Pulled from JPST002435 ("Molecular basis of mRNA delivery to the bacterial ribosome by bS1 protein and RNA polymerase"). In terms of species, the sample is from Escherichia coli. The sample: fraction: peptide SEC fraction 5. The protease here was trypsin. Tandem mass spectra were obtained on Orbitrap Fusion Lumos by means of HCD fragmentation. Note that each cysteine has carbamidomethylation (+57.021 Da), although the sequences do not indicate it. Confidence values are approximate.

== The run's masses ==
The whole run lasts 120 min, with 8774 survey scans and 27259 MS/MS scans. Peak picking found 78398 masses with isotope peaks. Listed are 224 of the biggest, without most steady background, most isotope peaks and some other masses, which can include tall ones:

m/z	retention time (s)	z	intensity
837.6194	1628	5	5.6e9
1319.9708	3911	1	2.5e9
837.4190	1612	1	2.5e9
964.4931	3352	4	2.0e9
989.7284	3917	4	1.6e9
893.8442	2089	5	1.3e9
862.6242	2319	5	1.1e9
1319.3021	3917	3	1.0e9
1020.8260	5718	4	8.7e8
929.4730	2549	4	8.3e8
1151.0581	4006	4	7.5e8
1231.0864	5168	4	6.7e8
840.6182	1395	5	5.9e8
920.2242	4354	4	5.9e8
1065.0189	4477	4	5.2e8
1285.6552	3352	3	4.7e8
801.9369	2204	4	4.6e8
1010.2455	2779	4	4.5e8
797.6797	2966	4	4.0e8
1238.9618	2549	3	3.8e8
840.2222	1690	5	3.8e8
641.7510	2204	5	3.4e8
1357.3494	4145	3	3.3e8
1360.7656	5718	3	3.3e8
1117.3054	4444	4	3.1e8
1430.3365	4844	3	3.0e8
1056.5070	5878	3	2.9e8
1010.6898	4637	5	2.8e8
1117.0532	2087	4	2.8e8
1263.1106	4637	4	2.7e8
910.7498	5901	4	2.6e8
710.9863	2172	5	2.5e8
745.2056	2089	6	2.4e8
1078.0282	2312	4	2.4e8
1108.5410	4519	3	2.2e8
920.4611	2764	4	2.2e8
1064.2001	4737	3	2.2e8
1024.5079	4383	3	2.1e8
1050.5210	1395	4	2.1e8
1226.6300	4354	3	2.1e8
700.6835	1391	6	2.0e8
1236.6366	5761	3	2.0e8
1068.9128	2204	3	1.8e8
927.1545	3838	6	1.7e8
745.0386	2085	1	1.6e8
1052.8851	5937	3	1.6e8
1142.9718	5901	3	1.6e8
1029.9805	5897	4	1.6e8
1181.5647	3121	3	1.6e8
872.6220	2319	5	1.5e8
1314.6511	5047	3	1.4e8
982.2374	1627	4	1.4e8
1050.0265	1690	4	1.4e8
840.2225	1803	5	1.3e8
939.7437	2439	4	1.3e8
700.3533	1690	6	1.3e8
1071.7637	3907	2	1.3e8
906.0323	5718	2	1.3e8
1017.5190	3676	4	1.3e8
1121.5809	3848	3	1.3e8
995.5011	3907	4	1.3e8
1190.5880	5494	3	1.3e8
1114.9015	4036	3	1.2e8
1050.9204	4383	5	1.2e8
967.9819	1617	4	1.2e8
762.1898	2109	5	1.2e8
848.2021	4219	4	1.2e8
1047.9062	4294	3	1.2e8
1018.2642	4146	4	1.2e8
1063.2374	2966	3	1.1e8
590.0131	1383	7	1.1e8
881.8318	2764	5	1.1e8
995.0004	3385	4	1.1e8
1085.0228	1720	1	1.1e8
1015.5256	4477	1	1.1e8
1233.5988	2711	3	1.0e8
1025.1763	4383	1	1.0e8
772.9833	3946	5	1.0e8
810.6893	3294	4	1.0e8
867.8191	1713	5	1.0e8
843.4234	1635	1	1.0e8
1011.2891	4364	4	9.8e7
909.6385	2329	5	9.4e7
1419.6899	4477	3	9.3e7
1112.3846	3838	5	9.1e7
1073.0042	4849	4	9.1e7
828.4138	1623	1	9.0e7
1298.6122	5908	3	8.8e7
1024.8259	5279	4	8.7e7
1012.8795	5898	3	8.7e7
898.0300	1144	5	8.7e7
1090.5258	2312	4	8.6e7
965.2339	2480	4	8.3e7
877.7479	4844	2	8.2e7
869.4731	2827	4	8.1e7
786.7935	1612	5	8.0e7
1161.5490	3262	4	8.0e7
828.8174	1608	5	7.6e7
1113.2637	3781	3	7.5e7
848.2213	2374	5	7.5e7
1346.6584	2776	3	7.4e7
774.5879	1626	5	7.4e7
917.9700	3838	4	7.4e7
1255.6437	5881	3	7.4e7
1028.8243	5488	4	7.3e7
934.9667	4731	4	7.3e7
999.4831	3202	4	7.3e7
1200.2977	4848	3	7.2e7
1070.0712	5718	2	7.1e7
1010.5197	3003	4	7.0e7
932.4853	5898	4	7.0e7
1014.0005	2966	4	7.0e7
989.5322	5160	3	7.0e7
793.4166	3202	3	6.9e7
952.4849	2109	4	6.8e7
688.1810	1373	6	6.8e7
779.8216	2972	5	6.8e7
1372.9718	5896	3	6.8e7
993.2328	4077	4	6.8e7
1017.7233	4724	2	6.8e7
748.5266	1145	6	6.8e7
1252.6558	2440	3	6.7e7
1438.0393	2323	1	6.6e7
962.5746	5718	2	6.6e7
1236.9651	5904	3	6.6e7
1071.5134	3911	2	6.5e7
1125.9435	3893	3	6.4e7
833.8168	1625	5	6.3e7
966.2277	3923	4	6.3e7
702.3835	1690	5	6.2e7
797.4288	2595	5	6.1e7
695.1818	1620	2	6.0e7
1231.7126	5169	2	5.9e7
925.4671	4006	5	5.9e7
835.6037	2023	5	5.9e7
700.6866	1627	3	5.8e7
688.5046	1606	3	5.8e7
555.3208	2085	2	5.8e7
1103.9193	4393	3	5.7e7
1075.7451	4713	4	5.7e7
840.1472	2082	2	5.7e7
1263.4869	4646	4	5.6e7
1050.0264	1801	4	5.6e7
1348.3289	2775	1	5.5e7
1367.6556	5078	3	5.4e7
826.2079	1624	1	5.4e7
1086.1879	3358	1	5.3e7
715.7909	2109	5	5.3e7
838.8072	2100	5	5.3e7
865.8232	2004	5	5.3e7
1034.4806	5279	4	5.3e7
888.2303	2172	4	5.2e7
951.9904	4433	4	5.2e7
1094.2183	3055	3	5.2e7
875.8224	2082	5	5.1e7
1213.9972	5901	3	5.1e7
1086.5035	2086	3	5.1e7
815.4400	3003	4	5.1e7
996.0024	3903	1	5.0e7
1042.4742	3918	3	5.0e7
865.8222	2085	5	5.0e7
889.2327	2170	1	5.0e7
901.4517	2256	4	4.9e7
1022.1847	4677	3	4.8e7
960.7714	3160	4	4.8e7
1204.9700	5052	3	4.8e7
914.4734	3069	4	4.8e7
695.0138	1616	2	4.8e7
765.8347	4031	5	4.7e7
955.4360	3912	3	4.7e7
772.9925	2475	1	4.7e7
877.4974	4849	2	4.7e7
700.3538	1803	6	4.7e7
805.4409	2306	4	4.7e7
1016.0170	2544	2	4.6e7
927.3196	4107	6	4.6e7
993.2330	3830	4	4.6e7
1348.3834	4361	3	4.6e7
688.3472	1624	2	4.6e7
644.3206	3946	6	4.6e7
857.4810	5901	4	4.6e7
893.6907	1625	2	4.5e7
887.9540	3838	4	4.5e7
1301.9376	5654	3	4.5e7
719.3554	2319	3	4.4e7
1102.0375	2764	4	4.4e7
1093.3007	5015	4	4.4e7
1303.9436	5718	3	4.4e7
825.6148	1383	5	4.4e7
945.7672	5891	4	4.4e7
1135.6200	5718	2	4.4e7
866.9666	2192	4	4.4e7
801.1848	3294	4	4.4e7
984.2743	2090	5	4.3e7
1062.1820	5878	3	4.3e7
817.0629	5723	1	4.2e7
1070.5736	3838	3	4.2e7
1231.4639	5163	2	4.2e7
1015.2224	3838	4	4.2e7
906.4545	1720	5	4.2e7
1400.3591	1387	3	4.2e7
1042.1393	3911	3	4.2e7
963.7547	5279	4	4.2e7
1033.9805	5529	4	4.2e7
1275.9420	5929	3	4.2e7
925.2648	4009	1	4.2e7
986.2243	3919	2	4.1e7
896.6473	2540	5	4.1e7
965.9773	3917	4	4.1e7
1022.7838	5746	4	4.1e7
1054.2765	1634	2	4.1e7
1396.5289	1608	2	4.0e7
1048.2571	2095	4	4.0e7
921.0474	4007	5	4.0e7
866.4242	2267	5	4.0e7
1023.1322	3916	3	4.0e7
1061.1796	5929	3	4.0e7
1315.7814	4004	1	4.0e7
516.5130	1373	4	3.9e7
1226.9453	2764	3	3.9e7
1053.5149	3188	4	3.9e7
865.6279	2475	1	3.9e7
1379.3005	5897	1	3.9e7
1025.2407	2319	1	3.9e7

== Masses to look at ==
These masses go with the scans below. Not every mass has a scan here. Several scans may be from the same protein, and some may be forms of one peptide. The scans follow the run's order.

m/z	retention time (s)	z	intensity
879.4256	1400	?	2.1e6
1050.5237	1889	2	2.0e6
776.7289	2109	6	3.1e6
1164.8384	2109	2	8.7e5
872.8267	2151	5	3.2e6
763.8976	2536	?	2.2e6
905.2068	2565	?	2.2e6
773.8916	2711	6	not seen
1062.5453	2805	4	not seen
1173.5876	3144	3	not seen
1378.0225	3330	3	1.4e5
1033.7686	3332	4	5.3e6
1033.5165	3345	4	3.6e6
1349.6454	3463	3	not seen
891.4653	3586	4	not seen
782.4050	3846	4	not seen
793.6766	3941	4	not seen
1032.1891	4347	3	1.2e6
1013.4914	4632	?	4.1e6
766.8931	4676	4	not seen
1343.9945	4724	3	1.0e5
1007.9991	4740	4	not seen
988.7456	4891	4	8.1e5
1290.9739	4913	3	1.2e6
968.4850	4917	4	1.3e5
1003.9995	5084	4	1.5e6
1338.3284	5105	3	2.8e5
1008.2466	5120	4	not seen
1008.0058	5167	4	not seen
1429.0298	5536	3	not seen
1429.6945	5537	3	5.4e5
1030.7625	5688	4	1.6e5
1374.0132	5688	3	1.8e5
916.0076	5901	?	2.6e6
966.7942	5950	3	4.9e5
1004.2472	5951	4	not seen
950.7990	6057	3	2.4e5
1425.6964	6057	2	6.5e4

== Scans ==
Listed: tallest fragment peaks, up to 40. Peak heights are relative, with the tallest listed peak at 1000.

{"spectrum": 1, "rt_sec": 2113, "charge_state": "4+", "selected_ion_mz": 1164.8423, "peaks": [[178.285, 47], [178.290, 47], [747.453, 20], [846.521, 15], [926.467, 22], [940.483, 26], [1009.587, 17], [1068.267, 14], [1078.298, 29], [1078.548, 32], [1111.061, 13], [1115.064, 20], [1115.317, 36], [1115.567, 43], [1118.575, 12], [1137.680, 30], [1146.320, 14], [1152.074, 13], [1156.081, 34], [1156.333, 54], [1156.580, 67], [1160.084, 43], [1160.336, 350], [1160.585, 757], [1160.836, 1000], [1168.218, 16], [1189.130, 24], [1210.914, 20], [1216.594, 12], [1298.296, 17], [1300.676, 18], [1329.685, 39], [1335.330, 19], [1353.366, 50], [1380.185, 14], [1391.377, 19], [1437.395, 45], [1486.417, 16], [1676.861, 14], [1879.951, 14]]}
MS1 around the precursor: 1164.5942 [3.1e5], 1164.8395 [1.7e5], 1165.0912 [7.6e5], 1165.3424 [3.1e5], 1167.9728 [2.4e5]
Putative peptide: QAFHDASFMLRPAHQQQVADILRDPEASENDKYVALQFLR via the M+1 peak
Posterior probability: 0.50
Protein: Fumarate hydratase class I, aerobic (fumA, Q8X4P8), if the peptide is right
Peak labels:
747.453,y6
846.521,y7
1009.587,y8
1137.680,y9
1879.951,y16
940.483,y16^2
1189.130,y20^2
1391.377,y36^3
1380.185,b24-17^2
1160.084,p-18^4
1160.336,p-17^4
1160.585,p-17^4 13C
1160.836,p-17^4 13C2

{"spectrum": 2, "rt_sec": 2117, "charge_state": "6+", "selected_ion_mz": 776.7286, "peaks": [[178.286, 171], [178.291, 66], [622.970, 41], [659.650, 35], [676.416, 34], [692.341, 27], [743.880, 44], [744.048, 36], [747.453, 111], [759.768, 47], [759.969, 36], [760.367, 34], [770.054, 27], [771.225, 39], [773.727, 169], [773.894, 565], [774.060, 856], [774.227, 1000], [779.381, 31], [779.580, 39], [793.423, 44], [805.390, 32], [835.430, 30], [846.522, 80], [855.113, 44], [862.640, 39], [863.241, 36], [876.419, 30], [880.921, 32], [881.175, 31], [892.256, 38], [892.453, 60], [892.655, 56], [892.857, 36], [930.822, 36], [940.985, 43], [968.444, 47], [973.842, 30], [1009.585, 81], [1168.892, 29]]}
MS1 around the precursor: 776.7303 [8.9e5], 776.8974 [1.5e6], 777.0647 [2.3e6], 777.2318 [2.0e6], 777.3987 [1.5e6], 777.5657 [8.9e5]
Putative peptide: QAFHDASFMLRPAHQQQVADILRDPEASENDKYVALQFLR
Posterior probability: 0.60
Protein: Fumarate hydratase class I, aerobic (fumA, Q8X4P8), if the peptide is right
Peak labels:
676.416,y5
747.453,y6
846.522,y7
1009.585,y8
855.113,y22^3
930.822,y24^3
805.390,b14^2
760.367,b20^3
692.341,b12-18^2
773.727,p-18^6
773.894,p-17^6
774.060,p-17^6 13C
774.227,p-17^6 13C2

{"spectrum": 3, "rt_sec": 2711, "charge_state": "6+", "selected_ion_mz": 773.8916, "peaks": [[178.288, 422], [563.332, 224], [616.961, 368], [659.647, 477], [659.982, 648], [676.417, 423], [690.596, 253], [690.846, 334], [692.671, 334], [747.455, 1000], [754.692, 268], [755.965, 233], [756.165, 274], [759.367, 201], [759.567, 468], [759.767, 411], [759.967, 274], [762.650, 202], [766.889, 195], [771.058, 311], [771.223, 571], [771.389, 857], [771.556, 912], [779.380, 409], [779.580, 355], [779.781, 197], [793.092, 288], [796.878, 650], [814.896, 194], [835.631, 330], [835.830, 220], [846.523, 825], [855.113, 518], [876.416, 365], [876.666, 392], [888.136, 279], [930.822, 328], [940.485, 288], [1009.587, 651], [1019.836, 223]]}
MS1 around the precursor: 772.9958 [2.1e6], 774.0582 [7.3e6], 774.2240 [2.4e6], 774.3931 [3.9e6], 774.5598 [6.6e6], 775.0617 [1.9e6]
Putative peptide: [Gln->pyro-Glu]-QAFHDASFMLRPAHQQQVADILRDPEASENDKYVALQFLR
Posterior probability: 0.90
Protein: Fumarate hydratase class I, aerobic (fumA, Q8X4P8)
Peak labels:
563.332,y4
676.417,y5
747.455,y6
846.523,y7
1009.587,y8
940.485,y16^2
793.092,y20^3
855.113,y22^3
888.136,y23^3
930.822,y24^3
796.878,b14^2
616.961,b16^3
659.647,b17^3
692.671,b18^3
754.692,b20^3
771.058,p-17^6
659.982,b17^3 13C
771.223,p-17^6 13C
771.389,p-17^6 13C2
771.556,p-17^6 13C3

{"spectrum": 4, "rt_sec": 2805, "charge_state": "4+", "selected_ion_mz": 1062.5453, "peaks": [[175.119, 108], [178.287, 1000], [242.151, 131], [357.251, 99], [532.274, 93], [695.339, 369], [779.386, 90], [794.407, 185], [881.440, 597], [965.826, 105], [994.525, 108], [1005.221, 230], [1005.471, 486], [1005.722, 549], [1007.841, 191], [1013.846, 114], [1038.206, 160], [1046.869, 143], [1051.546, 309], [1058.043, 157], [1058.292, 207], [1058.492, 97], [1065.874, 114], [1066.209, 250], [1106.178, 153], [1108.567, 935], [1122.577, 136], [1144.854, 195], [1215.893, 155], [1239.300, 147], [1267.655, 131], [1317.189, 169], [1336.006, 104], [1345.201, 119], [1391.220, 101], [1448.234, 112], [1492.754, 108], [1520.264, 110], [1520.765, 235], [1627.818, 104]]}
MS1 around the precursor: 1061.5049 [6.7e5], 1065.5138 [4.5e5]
Putative peptide: not identified

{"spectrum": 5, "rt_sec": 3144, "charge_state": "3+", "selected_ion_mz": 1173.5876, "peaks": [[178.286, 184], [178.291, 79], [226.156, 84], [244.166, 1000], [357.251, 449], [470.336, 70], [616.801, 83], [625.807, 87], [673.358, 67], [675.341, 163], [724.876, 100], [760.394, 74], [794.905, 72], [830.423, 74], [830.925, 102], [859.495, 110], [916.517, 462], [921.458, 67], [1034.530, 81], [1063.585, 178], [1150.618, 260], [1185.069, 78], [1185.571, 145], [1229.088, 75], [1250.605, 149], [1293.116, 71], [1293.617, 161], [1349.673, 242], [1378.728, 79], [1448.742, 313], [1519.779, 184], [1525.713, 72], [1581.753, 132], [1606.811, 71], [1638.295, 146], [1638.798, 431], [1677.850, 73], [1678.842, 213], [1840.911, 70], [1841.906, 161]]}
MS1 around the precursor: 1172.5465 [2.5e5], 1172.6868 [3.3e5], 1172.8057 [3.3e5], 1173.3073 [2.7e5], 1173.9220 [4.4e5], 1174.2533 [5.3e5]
Putative peptide: AIAELAHAEQSEVVASAYGDQDLSFGPEYIIPK
Posterior probability: 0.99
Protein: NADP-dependent malic enzyme (maeB, P76558)
Peak labels:
244.166,y2
357.251,y3
470.336,y4
859.495,y7
916.517,y8
1063.585,y9
1150.618,y10
1378.728,y12
1678.842,y15
1841.906,y16
921.458,y16^2
1034.530,b10
1250.605,b12
625.807,b12^2
1349.673,b13
675.341,b13^2
1448.742,b14
724.876,b14^2
1519.779,b15
760.394,b15^2
1606.811,b16
1677.850,b17
1840.911,b18
1185.069,b23^2
1581.753,b30^2
1638.295,b31^2
226.156,y2-18
616.801,b12-18^2
794.905,b16-18^2
830.423,b17-18^2
1293.116,b25-18^2
1293.617,b25-17^2
830.925,b17-18^2 13C
1185.571,b23^2 13C
1638.798,b31^2 13C

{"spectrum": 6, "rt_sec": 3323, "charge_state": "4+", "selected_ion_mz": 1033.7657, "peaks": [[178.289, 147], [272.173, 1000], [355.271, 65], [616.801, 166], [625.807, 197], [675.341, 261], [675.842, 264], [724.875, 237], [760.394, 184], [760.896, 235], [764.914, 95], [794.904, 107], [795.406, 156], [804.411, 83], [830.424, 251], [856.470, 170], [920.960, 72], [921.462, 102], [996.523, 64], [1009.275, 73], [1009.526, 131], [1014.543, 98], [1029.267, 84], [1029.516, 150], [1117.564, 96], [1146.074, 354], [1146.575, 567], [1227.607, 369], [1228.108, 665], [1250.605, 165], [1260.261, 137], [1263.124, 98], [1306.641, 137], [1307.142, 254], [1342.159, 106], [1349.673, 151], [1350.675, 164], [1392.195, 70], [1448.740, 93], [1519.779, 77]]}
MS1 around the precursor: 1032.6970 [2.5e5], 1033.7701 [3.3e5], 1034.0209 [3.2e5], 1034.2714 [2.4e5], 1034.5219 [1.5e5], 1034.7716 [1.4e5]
Putative peptide: AIAELAHAEQSEVVASAYGDQDLSFGPEYIIPKPFDPR via the M+1 peak
Posterior probability: 0.90
Protein: NADP-dependent malic enzyme (maeB, P76558)
Peak labels:
272.173,y2
856.470,y7
764.914,y13^2
1117.564,y19^2
1146.074,y20^2
1227.607,y21^2
1263.124,y22^2
1306.641,y23^2
1342.159,y24^2
1250.605,b12
625.807,b12^2
1349.673,b13
675.341,b13^2
1448.740,b14
724.875,b14^2
1519.779,b15
760.394,b15^2
920.960,b18^2
616.801,b12-18^2
794.904,b16-18^2
830.424,b17-18^2
1029.267,p-17^4
675.842,b13^2 13C
760.896,b15^2 13C
795.406,b16-18^2 13C
921.462,b18^2 13C
1029.516,p-17^4 13C
1146.575,y20^2 13C
1228.108,y21^2 13C
1307.142,y23^2 13C
1350.675,b13 13C

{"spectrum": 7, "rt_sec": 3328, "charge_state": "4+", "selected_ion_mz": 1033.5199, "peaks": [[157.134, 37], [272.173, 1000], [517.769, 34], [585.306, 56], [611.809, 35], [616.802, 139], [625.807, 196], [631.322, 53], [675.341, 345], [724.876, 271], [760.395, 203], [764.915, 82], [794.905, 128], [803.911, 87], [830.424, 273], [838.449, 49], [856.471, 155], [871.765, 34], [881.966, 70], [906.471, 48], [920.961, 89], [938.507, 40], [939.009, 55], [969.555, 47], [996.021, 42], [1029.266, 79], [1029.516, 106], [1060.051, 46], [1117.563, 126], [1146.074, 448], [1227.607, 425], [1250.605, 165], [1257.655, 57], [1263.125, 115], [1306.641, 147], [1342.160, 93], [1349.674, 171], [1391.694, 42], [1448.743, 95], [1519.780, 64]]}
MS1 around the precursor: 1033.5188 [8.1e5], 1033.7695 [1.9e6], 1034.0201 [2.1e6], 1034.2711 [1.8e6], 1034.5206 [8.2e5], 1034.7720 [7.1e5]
Compared with scan 5, the neutral mass is about 612.31 Da heavier. Shared peaks include that scan's b12, b12^2, b13, b13^2, b14, b14^2, b15 and b15^2. Shifted by that mass, divided by the ion's charge: that scan's y2 to 856.471 (y7 here), y3 to 969.555 (y8 here), y16^2 to 1227.607 (y21^2 here).
Putative peptide: AIAELAHAEQSEVVASAYGDQDLSFGPEYIIPKPFDPR
Posterior probability: 0.99
Protein: NADP-dependent malic enzyme (maeB, P76558)
Peak labels:
272.173,y2
631.322,y5
856.471,y7
969.555,y8
764.915,y13^2
838.449,y14^2
881.966,y15^2
938.507,y16^2
996.021,y17^2
1060.051,y18^2
1117.563,y19^2
1146.074,y20^2
1227.607,y21^2
1263.125,y22^2
1306.641,y23^2
1342.160,y24^2
1391.694,y25^2
906.471,b9
517.769,b10^2
1250.605,b12
625.807,b12^2
1349.674,b13
675.341,b13^2
1448.743,b14
724.876,b14^2
1519.780,b15
760.395,b15^2
803.911,b16^2
920.961,b18^2
616.802,b12-18^2
794.905,b16-18^2
830.424,b17-18^2
157.134,a2
1029.266,p-17^4
585.306,int. PKPFD
939.009,y16^2 13C
1029.516,p-17^4 13C

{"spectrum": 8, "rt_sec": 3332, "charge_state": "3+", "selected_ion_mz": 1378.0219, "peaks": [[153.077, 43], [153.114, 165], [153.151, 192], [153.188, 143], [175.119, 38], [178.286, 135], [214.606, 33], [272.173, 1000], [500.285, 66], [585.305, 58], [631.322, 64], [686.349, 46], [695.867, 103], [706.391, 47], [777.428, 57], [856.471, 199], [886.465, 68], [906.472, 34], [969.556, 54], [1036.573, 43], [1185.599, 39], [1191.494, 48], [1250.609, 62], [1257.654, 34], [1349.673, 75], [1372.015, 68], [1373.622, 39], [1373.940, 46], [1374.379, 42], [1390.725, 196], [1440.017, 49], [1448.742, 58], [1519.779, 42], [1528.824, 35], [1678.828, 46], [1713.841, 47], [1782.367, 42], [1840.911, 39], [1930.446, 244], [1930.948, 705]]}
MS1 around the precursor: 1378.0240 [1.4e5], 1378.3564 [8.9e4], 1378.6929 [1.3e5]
Putative peptide: AIAELAHAEQSEVVASAYGDQDLSFGPEYIIPKPFDPR via the M+1 peak
Posterior probability: 0.65
Alternative assignments: AIAELAHAEQSEVVASAYGDQ[Deamidated]DLSFGPEYIIPKPFDPR (confidence 0.20)
A deamidated peptide is hard to tell from a heavier isotope of the unmodified one.
Protein: NADP-dependent malic enzyme (maeB, P76558)
Peak labels (top candidate):
175.119,y1
272.173,y2
631.322,y5
856.471,y7
969.556,y8
1528.824,y13
706.391,b7
777.428,b8
906.472,b9
1250.609,b12
1349.673,b13
1448.742,b14
1519.779,b15
1840.911,b18
1930.446,b36^2
1372.015,p-17^3
585.305,int. PKPFD
1930.948,b36^2 13C

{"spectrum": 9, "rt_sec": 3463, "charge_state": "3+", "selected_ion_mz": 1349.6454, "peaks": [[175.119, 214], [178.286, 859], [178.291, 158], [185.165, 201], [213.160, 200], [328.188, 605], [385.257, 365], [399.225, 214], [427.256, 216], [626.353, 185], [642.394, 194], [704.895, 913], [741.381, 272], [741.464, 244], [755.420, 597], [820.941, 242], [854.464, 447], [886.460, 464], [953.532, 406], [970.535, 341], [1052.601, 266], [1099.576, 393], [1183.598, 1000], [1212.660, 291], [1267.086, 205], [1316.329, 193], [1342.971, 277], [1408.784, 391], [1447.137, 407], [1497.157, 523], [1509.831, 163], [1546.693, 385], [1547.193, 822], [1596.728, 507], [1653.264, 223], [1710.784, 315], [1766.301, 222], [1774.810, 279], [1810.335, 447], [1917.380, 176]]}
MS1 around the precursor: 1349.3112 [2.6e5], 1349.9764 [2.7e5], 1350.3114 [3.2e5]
Putative peptide: AGQVSFKHVVTFNM[Oxidation]DEYVGLPKEHPESYYSFMHR via the M+1 peak
Posterior probability: 0.35
Alternative assignments: AGQVSFKHVVTFNMDEYVGLPKEHPESYYSFM[Oxidation]HR via the M+1 peak (confidence 0.15)
The doubt is over which residue is modified.
Protein: Glucosamine-6-phosphate deaminase (nagB, P0A760), if the peptide is right
Peak labels (top candidate):
175.119,y1
1710.784,y13
1497.157,y24^2
1546.693,y25^2
1547.193,y25^2 13C

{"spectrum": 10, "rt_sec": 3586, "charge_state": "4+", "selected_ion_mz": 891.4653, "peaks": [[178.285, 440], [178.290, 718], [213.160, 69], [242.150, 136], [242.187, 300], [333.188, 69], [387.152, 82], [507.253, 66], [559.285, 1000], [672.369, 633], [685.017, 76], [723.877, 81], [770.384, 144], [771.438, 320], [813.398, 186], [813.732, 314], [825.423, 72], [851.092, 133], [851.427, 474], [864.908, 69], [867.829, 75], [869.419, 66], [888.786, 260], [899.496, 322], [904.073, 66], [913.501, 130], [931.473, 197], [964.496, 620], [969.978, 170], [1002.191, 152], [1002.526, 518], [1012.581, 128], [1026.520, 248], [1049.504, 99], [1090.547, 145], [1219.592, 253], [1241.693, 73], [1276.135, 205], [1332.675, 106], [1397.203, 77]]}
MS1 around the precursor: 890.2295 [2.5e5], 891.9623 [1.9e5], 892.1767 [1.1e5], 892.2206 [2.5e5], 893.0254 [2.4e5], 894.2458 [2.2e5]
Putative peptide: M[Oxidation]KEPPDTVVLGCTHFPLLQEELLQVLPEGTR
Posterior probability: 0.90
Protein: Glutamate racemase (murI, P63633)
Peak labels:
333.188,y3
559.285,y5
672.369,y6
771.438,y7
899.496,y8
1012.581,y9
507.253,b9^2
864.908,b15^2
969.978,b17^2
1026.520,b18^2
1090.547,b19^2
770.384,b20^3
1219.592,b21^2
813.398,b21^3
1276.135,b22^2
851.092,b22^3
1332.675,b23^2
888.786,b23^3
931.473,b24^3
964.496,b25^3
1002.191,b26^3
213.160,int. VL
242.150,int. LQ
387.152,int. QEE
813.732,b21^3 13C
1002.526,b26^3 13C

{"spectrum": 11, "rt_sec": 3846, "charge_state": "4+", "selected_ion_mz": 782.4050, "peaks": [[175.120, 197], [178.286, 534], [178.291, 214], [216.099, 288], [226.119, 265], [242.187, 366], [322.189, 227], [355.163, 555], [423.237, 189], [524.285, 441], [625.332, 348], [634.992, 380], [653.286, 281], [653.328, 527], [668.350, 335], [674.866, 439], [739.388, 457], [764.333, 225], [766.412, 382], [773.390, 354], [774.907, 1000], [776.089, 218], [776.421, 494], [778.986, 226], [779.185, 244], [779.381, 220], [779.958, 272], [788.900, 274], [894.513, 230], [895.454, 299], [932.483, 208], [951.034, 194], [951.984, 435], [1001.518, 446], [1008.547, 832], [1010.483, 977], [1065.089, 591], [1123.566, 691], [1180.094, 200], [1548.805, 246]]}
Putative peptide: LHK[Methyl]AHYVLM[Oxidation]NVE[Methyl]APQEVIDELETTFR
Posterior probability: 0.25
Alternative assignments: LHKAHYVLM[Oxidation]NVE[Methyl]APQE[Methyl]VIDELETTFR (confidence 0.05)
The doubt is over which residue is modified.
Protein: Small ribosomal subunit protein bS6 (rpsF, P0A4D1), if the peptide is right
Peak labels (top candidate):
175.120,y1
322.189,y2
423.237,y3
524.285,y4
653.328,y5
766.412,y6
895.454,y7
1010.483,y8
1123.566,y9
788.900,y13^2
355.163,int. PQE

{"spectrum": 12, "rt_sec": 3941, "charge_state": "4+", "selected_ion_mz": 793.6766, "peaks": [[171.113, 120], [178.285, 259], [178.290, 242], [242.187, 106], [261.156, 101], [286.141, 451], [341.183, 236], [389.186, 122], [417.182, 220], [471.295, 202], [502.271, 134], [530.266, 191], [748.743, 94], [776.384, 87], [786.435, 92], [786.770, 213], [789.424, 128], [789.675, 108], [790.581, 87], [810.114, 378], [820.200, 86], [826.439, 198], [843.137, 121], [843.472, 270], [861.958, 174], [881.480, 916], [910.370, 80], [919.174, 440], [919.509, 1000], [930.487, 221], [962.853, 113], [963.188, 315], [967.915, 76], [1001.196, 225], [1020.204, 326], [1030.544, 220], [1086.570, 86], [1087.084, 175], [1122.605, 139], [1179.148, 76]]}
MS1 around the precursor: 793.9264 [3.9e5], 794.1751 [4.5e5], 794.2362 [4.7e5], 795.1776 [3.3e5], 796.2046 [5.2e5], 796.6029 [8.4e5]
Putative peptide: LGDMIDVALAISLHAPNDEIRDEIVPINK
Posterior probability: 0.99
Protein: Dual-specificity RNA methyltransferase RlmN (rlmN, Q8XAA4)
Peak labels:
261.156,y2
471.295,y4
826.439,y14^2
861.958,y15^2
930.487,y16^2
1030.544,y18^2
1087.084,y19^2
1122.605,y20^2
748.743,y20^3
1179.148,y21^2
786.435,y21^3
810.114,y22^3
843.137,y23^3
881.480,y24^3
919.174,y25^3
962.853,y26^3
1001.196,y27^3
1020.204,y28^3
171.113,b2
286.141,b3
417.182,b4
530.266,b5
389.186,a4
502.271,a5
789.424,p-17^4
786.770,y21^3 13C
789.675,p-17^4 13C
843.472,y23^3 13C
919.509,y25^3 13C
963.188,y26^3 13C

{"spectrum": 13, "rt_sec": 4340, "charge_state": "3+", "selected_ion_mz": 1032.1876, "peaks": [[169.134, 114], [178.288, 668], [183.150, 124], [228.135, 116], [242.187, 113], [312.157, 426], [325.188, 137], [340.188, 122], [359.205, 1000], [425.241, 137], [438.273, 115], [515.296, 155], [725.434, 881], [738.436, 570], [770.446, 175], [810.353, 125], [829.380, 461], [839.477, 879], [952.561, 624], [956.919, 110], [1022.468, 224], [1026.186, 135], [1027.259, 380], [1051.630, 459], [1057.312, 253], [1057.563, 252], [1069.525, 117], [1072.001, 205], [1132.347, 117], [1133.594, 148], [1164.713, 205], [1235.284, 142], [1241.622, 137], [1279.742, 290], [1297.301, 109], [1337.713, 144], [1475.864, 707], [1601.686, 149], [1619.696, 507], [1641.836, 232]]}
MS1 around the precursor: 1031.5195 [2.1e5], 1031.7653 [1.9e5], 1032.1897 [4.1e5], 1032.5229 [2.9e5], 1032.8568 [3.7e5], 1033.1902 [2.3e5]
Putative peptide: INPIEDM[Oxidation]PYDE[Methyl]NGTPVDIVLNPLGVPSR
Posterior probability: 0.25
Alternative assignments: INPIEDM[Oxidation]PYD[Methyl]ENGTPVDIVLNPLGVPSR (confidence 0.10)
The doubt is over which residue is modified.
Protein: DNA-directed RNA polymerase subunit beta (rpoB, P0A8V4), if the peptide is right
Peak labels (top candidate):
359.205,y3
515.296,y5
725.434,y7
839.477,y8
952.561,y9
1051.630,y10
1164.713,y11
1279.742,y12
1475.864,y14
738.436,y14^2
1133.594,y21^2
228.135,b2
325.188,b3
438.273,b4
829.380,b7
1619.696,b14
1601.686,b14-18
1026.186,p-18^3
312.157,int. PVD
340.188,int. PIE
425.241,int. PVDI

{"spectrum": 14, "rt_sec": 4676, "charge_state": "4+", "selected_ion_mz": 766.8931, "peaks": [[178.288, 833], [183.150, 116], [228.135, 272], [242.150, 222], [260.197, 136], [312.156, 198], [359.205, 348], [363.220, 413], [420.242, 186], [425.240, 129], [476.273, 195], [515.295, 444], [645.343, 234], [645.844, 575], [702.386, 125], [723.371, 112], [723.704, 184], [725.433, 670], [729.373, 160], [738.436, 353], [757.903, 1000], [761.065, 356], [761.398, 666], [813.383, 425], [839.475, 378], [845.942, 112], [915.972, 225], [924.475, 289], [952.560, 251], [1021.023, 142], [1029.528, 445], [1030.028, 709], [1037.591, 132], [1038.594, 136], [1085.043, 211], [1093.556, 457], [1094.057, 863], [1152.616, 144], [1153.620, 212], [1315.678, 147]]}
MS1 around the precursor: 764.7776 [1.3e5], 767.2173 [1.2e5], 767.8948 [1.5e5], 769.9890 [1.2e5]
Putative peptide: INPIEDMPYDENGTPVDIVLNPLGVPSR
Posterior probability: 0.90
Protein: DNA-directed RNA polymerase subunit beta (rpoB, P0A8V4)
Peak labels:
359.205,y3
515.295,y5
725.433,y7
363.220,y7^2
839.475,y8
420.242,y8^2
952.560,y9
738.436,y14^2
228.135,b2
813.383,b7
312.156,int. PVD
425.240,int. PVDI

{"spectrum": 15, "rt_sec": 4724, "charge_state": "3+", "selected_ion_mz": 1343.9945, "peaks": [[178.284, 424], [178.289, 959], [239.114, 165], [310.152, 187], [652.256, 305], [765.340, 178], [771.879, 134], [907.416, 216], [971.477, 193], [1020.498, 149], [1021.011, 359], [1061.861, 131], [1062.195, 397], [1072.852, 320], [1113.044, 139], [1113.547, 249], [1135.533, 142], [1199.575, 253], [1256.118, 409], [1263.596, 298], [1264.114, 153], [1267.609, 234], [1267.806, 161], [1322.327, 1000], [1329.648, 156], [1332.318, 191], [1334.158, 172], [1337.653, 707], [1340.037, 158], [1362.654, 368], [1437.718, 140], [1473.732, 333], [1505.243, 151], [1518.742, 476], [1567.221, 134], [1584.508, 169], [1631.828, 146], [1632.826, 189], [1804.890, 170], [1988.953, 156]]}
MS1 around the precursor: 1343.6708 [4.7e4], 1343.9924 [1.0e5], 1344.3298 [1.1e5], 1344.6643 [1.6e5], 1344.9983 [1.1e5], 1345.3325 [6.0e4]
Putative peptide: ELEAAM[Oxidation]RDDTILVSIMHVNNEIGVVQDIAAIGEMCR via the M+1 peak
Posterior probability: 0.85
Protein: Cysteine desulfurase IscS (iscS, P0A6B9)
Peak labels:
652.256,y5
765.340,y6
907.416,y8
1020.498,y9
1135.533,y10
1263.596,y11
1362.654,y12
1518.742,y14
1631.828,y15
1988.953,y18
1113.044,y20^2
1473.732,b13
1804.890,b16
971.477,b17^2
1021.011,b18^2
1199.575,b21^2
1256.118,b22^2
1334.158,b24^2
1505.243,b27^2
1632.826,b30^2
771.879,b14-18^2
1322.327,p-64^3
1337.653,p-18^3
1113.547,y20^2 13C

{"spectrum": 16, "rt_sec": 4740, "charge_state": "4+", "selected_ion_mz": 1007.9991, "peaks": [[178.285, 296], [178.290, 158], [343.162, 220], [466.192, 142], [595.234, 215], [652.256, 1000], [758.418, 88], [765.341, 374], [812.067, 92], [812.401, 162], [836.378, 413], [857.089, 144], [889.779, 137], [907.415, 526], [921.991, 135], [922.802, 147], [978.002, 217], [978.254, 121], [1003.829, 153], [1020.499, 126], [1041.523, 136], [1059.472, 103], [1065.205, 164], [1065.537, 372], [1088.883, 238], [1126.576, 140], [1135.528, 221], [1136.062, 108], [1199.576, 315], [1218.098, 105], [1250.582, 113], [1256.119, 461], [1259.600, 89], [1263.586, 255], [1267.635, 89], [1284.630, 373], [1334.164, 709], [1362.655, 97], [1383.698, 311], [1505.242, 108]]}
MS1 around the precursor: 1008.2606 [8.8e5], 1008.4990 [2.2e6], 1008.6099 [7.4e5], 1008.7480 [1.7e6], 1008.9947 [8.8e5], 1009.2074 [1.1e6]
Putative peptide: ELEAAM[Oxidation]RDDTILVSIMHVNNEIGVVQDIAAIGEMCR
Posterior probability: 0.45
Alternative assignments: ELEAAMRDDTILVSIM[Oxidation]HVNNEIGVVQDIAAIGEMCR (confidence 0.40)
The doubt is over which residue is modified.
Protein: Cysteine desulfurase IscS (iscS, P0A6B9)
Peak labels (top candidate):
466.192,y3
595.234,y4
652.256,y5
765.341,y6
836.378,y7
907.415,y8
1020.499,y9
1135.528,y10
1263.586,y11
1362.655,y12
1199.576,b21^2
1256.119,b22^2
1284.630,b23^2
1334.164,b24^2
889.779,b24^3
1383.698,b25^2
922.802,b25^3
1505.242,b27^2
1003.829,b27^3
1041.523,b28^3
1065.205,b29^3
1088.883,b30^3
1126.576,b31^3
343.162,int. VQD
1065.537,b29^3 13C

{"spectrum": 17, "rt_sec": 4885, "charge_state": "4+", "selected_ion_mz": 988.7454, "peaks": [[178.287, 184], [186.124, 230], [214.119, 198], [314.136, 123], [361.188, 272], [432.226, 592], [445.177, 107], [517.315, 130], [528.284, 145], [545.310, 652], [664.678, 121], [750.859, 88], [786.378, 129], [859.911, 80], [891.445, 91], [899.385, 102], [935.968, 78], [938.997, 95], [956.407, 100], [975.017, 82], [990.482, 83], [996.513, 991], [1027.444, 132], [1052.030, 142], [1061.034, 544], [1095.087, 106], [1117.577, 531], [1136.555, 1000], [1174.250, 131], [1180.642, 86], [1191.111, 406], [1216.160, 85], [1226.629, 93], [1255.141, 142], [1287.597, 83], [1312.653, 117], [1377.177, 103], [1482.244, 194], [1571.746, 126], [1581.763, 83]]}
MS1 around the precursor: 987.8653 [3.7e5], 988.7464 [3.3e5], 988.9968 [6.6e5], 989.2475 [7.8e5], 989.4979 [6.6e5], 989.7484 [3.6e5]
Putative peptide: NVFALPTDMPIEDGAFIEPITVGLHAFHLAQGCENK
Posterior probability: 0.90
Protein: Galactitol 1-phosphate 5-dehydrogenase (gatD, P0A9S4)
Peak labels:
1581.763,y14
891.445,y16^2
996.513,y18^2
664.678,y18^3
1061.034,y19^2
1117.577,y20^2
1191.111,y21^2
1226.629,y22^2
1255.141,y23^2
1312.653,y24^2
1377.177,y25^2
1482.244,y27^2
1136.555,y31^3
1174.250,y32^3
214.119,b2
361.188,b3
432.226,b4
545.310,b5
1571.746,b15
1052.030,y19-18^2
528.284,b5-17
186.124,a2
517.315,a5
314.136,int. PTD
445.177,int. PTDM

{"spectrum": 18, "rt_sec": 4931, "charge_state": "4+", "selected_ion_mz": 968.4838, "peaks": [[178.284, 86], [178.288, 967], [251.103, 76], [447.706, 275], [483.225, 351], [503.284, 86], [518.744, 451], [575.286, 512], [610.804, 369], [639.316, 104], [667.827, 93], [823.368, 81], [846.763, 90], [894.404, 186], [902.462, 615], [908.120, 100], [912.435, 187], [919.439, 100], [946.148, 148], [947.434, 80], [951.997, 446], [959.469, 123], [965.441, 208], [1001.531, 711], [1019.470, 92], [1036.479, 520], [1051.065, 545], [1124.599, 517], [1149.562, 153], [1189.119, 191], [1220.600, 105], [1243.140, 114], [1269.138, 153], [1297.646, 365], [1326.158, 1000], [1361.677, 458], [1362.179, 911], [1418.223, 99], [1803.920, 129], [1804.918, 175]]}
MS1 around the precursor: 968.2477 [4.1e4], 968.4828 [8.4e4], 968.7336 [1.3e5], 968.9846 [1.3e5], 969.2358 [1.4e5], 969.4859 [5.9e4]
Putative peptide: YCGDLTLAAAIAGGCEFVVVPEVEFSREDLVNEIK
Posterior probability: 0.90
Protein: ATP-dependent 6-phosphofructokinase isozyme 1 (pfkA, P0A797)
Peak labels:
503.284,y4
1803.920,y15
902.462,y15^2
951.997,y16^2
1001.531,y17^2
1051.065,y18^2
1124.599,y19^2
1189.119,y20^2
1269.138,y21^2
1297.646,y22^2
1326.158,y23^2
1361.677,y24^2
908.120,y24^3
1418.223,y25^2
823.368,b7
894.404,b8
965.441,b9
1036.479,b10
1149.562,b11
1220.600,b12
947.434,b9-18
1362.179,y24^2 13C
1804.918,y15 13C

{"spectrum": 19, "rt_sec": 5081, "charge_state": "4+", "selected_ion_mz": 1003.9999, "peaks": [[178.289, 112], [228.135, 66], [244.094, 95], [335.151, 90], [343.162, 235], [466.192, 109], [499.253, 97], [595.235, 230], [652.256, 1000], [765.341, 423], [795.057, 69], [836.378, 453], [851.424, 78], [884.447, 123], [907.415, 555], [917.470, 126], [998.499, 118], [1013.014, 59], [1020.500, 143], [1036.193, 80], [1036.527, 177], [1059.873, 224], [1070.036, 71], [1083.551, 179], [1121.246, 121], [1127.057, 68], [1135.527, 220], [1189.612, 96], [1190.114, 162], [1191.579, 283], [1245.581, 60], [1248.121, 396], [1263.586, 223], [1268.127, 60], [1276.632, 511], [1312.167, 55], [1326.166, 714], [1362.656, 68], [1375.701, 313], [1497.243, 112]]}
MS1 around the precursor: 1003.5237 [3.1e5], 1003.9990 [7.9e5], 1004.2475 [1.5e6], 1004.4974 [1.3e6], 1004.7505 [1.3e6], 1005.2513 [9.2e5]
Putative peptide: ELEAAMRDDTILVSIMHVNNEIGVVQDIAAIGEMCR
Posterior probability: 0.99
Protein: Cysteine desulfurase IscS (iscS, P0A6B9)
Peak labels:
335.151,y2
466.192,y3
595.235,y4
652.256,y5
765.341,y6
836.378,y7
907.415,y8
1020.500,y9
1135.527,y10
1263.586,y11
1362.656,y12
1245.581,b11
1013.014,b18^2
1070.036,b19^2
1127.057,b20^2
1191.579,b21^2
1248.121,b22^2
1276.632,b23^2
851.424,b23^3
1326.166,b24^2
884.447,b24^3
1375.701,b25^2
917.470,b25^3
1497.243,b27^2
998.499,b27^3
1036.193,b28^3
1059.873,b29^3
1083.551,b30^3
1121.246,b31^3
1268.127,b23-17^2
228.135,int. VQ
244.094,int. NE
343.162,int. VQD
1036.527,b28^3 13C

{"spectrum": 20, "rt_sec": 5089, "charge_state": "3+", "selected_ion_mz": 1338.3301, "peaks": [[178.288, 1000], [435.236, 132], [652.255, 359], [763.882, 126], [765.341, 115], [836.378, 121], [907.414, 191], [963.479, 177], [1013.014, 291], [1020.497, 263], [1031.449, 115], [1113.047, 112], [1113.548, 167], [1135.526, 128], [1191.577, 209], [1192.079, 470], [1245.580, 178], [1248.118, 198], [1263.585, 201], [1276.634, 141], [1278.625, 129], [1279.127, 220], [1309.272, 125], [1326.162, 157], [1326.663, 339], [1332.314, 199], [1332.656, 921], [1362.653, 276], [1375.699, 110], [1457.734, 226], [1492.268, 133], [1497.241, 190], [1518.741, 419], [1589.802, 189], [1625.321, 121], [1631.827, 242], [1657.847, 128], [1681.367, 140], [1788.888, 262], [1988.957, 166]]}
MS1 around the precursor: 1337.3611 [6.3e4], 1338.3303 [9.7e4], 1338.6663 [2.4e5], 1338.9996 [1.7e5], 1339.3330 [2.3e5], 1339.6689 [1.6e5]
Same neutral mass as scan 19, in a different charge state and at about the same time. The peaks in common include that scan's y5, y6, y7, y8, y9, y10, y11 and y12.
Putative peptide: ELEAAMRDDTILVSIMHVNNEIGVVQDIAAIGEMCR
Posterior probability: 0.99
Protein: Cysteine desulfurase IscS (iscS, P0A6B9)
Peak labels:
652.255,y5
765.341,y6
836.378,y7
907.414,y8
1020.497,y9
1135.526,y10
1263.585,y11
1362.653,y12
1518.741,y14
1631.827,y15
1988.957,y18
1113.047,y20^2
1278.625,y23^2
1031.449,b9
1245.580,b11
1457.734,b13
1657.847,b15
1788.888,b16
963.479,b17^2
1013.014,b18^2
1191.577,b21^2
1248.118,b22^2
1276.634,b23^2
1326.162,b24^2
1375.699,b25^2
1497.241,b27^2
1681.367,b31^2
763.882,b14-18^2
1332.314,p-18^3
1332.656,p-17^3
1113.548,y20^2 13C
1192.079,b21^2 13C
1279.127,y23^2 13C
1326.663,b24^2 13C

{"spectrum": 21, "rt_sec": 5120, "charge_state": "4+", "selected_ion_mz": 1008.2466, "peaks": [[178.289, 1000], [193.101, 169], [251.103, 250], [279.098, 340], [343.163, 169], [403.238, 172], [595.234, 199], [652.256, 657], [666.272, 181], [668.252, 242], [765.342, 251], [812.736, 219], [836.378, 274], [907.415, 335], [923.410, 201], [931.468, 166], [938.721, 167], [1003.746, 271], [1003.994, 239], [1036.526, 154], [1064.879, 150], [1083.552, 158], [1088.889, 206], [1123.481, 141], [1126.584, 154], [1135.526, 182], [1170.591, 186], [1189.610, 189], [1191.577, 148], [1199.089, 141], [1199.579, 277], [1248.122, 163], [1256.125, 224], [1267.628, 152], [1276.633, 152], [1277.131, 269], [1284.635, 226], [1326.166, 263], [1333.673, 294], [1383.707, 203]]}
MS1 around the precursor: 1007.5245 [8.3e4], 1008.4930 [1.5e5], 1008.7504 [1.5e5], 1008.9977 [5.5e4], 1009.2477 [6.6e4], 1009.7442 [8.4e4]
Putative peptide: ELEAAM[Oxidation]RDDTILVSIMHVNNEIGVVQDIAAIGEMCR via the M+1 peak
Posterior probability: 0.45
Alternative assignments: ELEAAMRDDTILVSIM[Oxidation]HVNNEIGVVQDIAAIGEMCR via the M+1 peak (confidence 0.40)
The doubt is over which residue is modified.
Protein: Cysteine desulfurase IscS (iscS, P0A6B9)
Peak labels (top candidate):
595.234,y4
652.256,y5
765.342,y6
836.378,y7
907.415,y8
1135.526,y10
1199.579,b21^2
1256.125,b22^2
1284.635,b23^2
1383.707,b25^2
1088.889,b30^3
1126.584,b31^3
1003.746,p-17^4
343.163,int. VQD
1003.994,p-17^4 13C

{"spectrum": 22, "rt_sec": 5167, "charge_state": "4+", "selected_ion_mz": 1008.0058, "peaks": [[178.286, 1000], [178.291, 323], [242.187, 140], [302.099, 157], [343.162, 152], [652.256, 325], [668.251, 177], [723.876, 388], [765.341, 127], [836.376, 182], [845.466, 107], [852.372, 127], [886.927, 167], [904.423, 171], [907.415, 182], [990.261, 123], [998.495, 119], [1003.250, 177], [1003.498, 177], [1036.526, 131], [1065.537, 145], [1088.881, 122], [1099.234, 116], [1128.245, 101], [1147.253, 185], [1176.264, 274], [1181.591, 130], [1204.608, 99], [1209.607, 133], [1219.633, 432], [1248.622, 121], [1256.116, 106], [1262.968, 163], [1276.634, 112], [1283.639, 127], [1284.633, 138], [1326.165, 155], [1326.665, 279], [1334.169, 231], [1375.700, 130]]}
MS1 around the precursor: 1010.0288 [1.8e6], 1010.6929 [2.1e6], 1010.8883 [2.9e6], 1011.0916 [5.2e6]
Putative peptide: ELEAAM[Oxidation]RDDTILVSIMHVNNEIGVVQDIAAIGEMCR
Posterior probability: 0.30
Alternative assignments: ELEAAMRDDTILVSIM[Oxidation]HVNNEIGVVQDIAAIGEMCR (confidence 0.30)
The doubt is over which residue is modified.
Protein: Cysteine desulfurase IscS (iscS, P0A6B9), if the peptide is right
Peak labels (top candidate):
652.256,y5
765.341,y6
836.376,y7
907.415,y8
1256.116,b22^2
1284.633,b23^2
1334.169,b24^2
1088.881,b30^3
1375.700,y25-18^2
1003.498,p-18^4
343.162,int. VQD

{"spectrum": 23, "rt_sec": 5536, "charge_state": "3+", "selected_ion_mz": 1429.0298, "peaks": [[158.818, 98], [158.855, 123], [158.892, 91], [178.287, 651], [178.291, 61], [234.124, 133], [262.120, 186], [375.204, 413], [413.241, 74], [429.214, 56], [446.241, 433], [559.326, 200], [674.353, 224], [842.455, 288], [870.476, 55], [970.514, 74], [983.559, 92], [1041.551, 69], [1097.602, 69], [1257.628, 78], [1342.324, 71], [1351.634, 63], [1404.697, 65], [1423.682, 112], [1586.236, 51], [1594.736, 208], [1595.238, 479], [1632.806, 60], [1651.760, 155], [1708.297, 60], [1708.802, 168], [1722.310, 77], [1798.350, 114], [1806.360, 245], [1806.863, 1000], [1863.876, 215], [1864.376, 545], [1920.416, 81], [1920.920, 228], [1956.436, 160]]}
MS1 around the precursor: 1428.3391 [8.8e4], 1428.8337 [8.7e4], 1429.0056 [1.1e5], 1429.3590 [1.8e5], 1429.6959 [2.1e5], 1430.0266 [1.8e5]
Putative peptide: NFLAIDPVLNPENFSQGHLMWNDDLFSEAQPLWEAAR
Posterior probability: 0.90
Protein: Regulatory protein SdiA (sdiA, P07026)
Peak labels:
842.455,y7
970.514,y8
1041.551,y9
1257.628,y11
1404.697,y12
1632.806,y14
1594.736,y27^2
1651.760,y28^2
1708.297,y29^2
1806.360,y31^2
1863.876,y32^2
262.120,b2
375.204,b3
446.241,b4
559.326,b5
674.353,b6
870.476,b8
983.559,b9
1097.602,b10
1722.310,b30^2
1920.416,b33^2
1586.236,y27-17^2
429.214,b4-17
234.124,a2
413.241,int. LAID
1595.238,y27^2 13C
1708.802,y29^2 13C
1806.863,y31^2 13C
1864.376,y32^2 13C
1920.920,b33^2 13C

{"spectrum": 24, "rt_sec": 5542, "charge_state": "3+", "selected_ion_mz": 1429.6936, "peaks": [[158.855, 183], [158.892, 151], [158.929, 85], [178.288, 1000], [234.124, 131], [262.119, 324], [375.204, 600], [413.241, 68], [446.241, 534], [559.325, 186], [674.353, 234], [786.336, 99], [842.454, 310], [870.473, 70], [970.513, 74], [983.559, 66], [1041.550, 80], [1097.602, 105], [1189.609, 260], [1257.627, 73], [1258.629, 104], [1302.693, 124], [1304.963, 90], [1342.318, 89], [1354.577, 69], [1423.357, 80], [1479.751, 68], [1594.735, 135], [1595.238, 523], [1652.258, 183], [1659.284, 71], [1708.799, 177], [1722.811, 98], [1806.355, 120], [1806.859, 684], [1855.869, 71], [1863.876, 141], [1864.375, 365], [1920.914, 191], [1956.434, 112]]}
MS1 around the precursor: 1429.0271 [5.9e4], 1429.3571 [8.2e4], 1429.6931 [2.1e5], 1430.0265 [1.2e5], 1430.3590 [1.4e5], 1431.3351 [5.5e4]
Putative peptide: NFLAIDPVLNPENFSQGHLMWN[Deamidated]DDLFSEAQPLWEAAR via the M+1 peak
Posterior probability: 0.40
Alternative assignments: NFLAIDPVLNPEN[Deamidated]FSQGHLMWNDDLFSEAQPLWEAAR via the M+1 peak (confidence 0.35); NFLAIDPVLNPENFSQ[Deamidated]GHLMWNDDLFSEAQPLWEAAR via the M+1 peak (confidence 0.10)
Protein: Regulatory protein SdiA (sdiA, P07026)
Peak labels (top candidate):
842.454,y7
970.513,y8
1041.550,y9
1257.627,y11
1595.238,y27^2
1652.258,y28^2
1708.799,y29^2
1806.859,y31^2
1864.375,y32^2
1956.434,y34^2
1342.318,y35^3
262.119,b2
375.204,b3
446.241,b4
559.325,b5
674.353,b6
870.473,b8
983.559,b9
1097.602,b10
1722.811,b30^2
1920.914,b33^2
1855.869,y32-17^2
234.124,a2
1423.357,p-18^3
413.241,int. LAID
1258.629,y11 13C

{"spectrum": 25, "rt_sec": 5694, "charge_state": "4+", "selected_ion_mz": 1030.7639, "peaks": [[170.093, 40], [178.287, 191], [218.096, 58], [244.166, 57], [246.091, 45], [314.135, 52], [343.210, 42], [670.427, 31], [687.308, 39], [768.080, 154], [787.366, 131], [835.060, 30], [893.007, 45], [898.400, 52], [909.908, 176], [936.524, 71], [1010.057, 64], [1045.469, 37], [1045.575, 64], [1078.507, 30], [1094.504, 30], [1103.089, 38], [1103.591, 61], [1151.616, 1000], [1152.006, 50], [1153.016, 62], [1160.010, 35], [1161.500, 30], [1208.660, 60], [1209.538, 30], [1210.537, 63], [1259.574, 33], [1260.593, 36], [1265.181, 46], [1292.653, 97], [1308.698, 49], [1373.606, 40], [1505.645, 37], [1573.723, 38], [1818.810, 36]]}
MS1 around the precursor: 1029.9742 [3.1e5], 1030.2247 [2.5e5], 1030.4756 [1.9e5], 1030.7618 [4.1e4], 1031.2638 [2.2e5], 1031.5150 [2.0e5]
Putative peptide: NMPESPEIFEQAMSNLPDAFSPQLLFLDADRNTLIR
Posterior probability: 0.90
Protein: RNase adapter protein RapZ (rapZ, P0A896)
Peak labels:
893.007,y15^2
936.524,y16^2
1010.057,y17^2
1045.575,y18^2
1103.089,y19^2
1151.616,y20^2
768.080,y20^3
1265.181,y22^2
1308.698,y23^2
246.091,b2
898.400,b8
1045.469,b9
1373.606,b12
1818.810,b16
218.096,a2
314.135,int. PES
1103.591,y19^2 13C

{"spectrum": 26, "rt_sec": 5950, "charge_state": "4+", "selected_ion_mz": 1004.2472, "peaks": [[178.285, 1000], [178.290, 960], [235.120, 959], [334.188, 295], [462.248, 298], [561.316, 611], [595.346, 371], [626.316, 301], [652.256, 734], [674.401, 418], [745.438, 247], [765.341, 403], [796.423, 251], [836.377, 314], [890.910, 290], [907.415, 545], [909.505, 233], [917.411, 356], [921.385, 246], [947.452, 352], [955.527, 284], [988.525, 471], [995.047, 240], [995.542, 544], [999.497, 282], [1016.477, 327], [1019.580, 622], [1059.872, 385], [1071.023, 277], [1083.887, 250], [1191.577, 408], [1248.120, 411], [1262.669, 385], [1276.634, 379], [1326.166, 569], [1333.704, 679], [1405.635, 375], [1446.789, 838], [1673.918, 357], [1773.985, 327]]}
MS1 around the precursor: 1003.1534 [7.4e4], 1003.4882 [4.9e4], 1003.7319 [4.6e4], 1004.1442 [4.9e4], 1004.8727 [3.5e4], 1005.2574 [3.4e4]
Putative peptide: ELEAAMRDDTILVSIMHVNNEIGVVQDIAAIGEMCR via the M+1 peak
Posterior probability: 0.50
Alternative assignments: ELEAAMRDDTILVSIMHVNNEIGVVQ[Deamidated]DIAAIGEMCR (confidence 0.10)
A deamidated peptide is hard to tell from a heavier isotope of the unmodified one.
Protein: Cysteine desulfurase IscS (iscS, P0A6B9), if the peptide is right
Peak labels (top candidate):
652.256,y5
765.341,y6
836.377,y7
907.415,y8
1191.577,b21^2
1248.120,b22^2
1276.634,b23^2
1326.166,b24^2
1059.872,b29^3
999.497,p-18^4

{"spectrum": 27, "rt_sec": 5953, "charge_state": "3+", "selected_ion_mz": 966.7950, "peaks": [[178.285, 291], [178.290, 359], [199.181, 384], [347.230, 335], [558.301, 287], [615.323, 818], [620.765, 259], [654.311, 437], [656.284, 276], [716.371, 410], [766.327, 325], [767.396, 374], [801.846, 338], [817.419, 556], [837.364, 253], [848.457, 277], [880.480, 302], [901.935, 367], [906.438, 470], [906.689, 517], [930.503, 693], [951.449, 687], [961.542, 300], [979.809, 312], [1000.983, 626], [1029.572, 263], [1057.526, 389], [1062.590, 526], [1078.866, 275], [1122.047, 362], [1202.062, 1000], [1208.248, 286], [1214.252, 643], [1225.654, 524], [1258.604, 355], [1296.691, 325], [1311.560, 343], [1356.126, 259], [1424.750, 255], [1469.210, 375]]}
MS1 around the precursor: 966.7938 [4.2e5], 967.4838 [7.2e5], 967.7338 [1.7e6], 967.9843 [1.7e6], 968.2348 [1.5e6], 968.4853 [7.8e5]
Putative peptide: FGEM[Oxidation]EVW[Dioxidation]ALEAYGAAYTLQEMLTVK
Posterior probability: 0.35
Protein: DNA-directed RNA polymerase subunit beta (rpoB, P0A8V4), if the peptide is right
Peak labels:
347.230,y3
848.457,y7
961.542,y8
1062.590,y9
1225.654,y10
1296.691,y11
1424.750,y13
1311.560,b11

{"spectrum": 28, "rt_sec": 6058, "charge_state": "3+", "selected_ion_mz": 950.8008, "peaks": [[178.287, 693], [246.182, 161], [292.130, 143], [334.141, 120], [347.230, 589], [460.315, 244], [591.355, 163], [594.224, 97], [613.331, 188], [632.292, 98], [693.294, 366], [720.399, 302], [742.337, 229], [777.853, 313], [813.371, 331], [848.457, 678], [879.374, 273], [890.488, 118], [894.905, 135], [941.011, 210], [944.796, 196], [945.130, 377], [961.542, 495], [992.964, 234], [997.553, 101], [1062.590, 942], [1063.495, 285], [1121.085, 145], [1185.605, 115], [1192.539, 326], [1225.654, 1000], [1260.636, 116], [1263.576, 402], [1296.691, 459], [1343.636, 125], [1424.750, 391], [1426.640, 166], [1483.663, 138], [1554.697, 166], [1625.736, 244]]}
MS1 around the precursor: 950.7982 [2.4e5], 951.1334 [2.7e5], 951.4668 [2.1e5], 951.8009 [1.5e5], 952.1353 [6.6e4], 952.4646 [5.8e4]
Putative peptide: FGEMEVWALEAYGAAYTLQEMLTVK
Posterior probability: 0.99
Protein: DNA-directed RNA polymerase subunit beta (rpoB, P0A8V4)
Peak labels:
246.182,y2
347.230,y3
460.315,y4
591.355,y5
720.399,y6
848.457,y7
961.542,y8
1062.590,y9
1225.654,y10
613.331,y10^2
1296.691,y11
1424.750,y13
334.141,b3
594.224,b5
693.294,b6
879.374,b7
1063.495,b9
1192.539,b10
1263.576,b11
1426.640,b12
1483.663,b13
1554.697,b14
1625.736,b15
1343.636,y24-17^2
944.796,p-18^3
945.130,p-17^3
292.130,int. AYG

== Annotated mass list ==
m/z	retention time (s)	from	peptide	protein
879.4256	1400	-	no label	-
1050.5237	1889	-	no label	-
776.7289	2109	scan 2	QAFHDASFMLRPAHQQQVADILRDPEASENDKYVALQFLR (uncertain)	fumA, if the peptide is right
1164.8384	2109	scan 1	QAFHDASFMLRPAHQQQVADILRDPEASENDKYVALQFLR via the M+1 peak (uncertain)	fumA, if the peptide is right
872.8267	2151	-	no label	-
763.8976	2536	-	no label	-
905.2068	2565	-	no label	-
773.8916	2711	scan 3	[Gln->pyro-Glu]-QAFHDASFMLRPAHQQQVADILRDPEASENDKYVALQFLR	fumA
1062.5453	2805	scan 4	no label	-
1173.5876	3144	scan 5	AIAELAHAEQSEVVASAYGDQDLSFGPEYIIPK	maeB
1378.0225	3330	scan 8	AIAELAHAEQSEVVASAYGDQDLSFGPEYIIPKPFDPR via the M+1 peak (uncertain)	maeB
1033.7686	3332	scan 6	AIAELAHAEQSEVVASAYGDQDLSFGPEYIIPKPFDPR via the M+1 peak	maeB
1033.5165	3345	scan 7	AIAELAHAEQSEVVASAYGDQDLSFGPEYIIPKPFDPR	maeB
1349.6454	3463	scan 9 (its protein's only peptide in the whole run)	AGQVSFKHVVTFNM[Oxidation]DEYVGLPKEHPESYYSFMHR via the M+1 peak (only a guess)	nagB, if the peptide is right (rests on one peptide)
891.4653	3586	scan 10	M[Oxidation]KEPPDTVVLGCTHFPLLQEELLQVLPEGTR	murI
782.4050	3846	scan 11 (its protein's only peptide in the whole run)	LHK[Methyl]AHYVLM[Oxidation]NVE[Methyl]APQEVIDELETTFR (only a guess)	rpsF, if the peptide is right (rests on one peptide)
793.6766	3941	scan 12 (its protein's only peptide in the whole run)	LGDMIDVALAISLHAPNDEIRDEIVPINK	rlmN (rests on one peptide)
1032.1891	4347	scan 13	INPIEDM[Oxidation]PYDE[Methyl]NGTPVDIVLNPLGVPSR (only a guess)	rpoB, if the peptide is right
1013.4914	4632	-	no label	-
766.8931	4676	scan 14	INPIEDMPYDENGTPVDIVLNPLGVPSR	rpoB
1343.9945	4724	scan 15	ELEAAM[Oxidation]RDDTILVSIMHVNNEIGVVQDIAAIGEMCR via the M+1 peak	iscS
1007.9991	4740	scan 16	ELEAAM[Oxidation]RDDTILVSIMHVNNEIGVVQDIAAIGEMCR (site uncertain)	iscS
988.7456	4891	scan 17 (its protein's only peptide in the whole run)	NVFALPTDMPIEDGAFIEPITVGLHAFHLAQGCENK	gatD (rests on one peptide)
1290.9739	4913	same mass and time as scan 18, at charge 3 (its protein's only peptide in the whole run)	YCGDLTLAAAIAGGCEFVVVPEVEFSREDLVNEIK	pfkA (rests on one peptide)
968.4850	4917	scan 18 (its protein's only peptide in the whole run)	YCGDLTLAAAIAGGCEFVVVPEVEFSREDLVNEIK	pfkA (rests on one peptide)
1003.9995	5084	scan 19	ELEAAMRDDTILVSIMHVNNEIGVVQDIAAIGEMCR	iscS
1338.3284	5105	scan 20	ELEAAMRDDTILVSIMHVNNEIGVVQDIAAIGEMCR	iscS
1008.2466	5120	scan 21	ELEAAM[Oxidation]RDDTILVSIMHVNNEIGVVQDIAAIGEMCR via the M+1 peak (site uncertain)	iscS
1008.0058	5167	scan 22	ELEAAM[Oxidation]RDDTILVSIMHVNNEIGVVQDIAAIGEMCR (only a guess)	iscS, if the peptide is right
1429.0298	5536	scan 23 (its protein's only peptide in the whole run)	NFLAIDPVLNPENFSQGHLMWNDDLFSEAQPLWEAAR	sdiA (rests on one peptide)
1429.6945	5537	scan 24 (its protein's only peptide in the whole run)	NFLAIDPVLNPENFSQGHLMWN[Deamidated]DDLFSEAQPLWEAAR via the M+1 peak (uncertain)	sdiA (rests on one peptide)
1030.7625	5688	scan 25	NMPESPEIFEQAMSNLPDAFSPQLLFLDADRNTLIR	rapZ
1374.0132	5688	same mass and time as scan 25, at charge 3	NMPESPEIFEQAMSNLPDAFSPQLLFLDADRNTLIR	rapZ
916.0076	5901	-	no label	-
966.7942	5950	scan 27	FGEM[Oxidation]EVW[Dioxidation]ALEAYGAAYTLQEMLTVK (only a guess)	rpoB, if the peptide is right
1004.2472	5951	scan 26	ELEAAMRDDTILVSIMHVNNEIGVVQDIAAIGEMCR via the M+1 peak (uncertain)	iscS, if the peptide is right
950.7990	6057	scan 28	FGEMEVWALEAYGAAYTLQEMLTVK	rpoB
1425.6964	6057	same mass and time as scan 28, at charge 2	FGEMEVWALEAYGAAYTLQEMLTVK	rpoB

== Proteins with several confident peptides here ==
- Scans 5, 6, 7 and 8: 2 peptides of NADP-dependent malic enzyme (maeB, P76558). These scans cover residues 350-387 of its 759 residues.
- Scans 14 and 28: 2 peptides of DNA-directed RNA polymerase subunit beta (rpoB, P0A8V4). These scans cover residues 1079-1106 and 1270-1294 of its 1342 residues. Scans 13 and 27 may belong here too.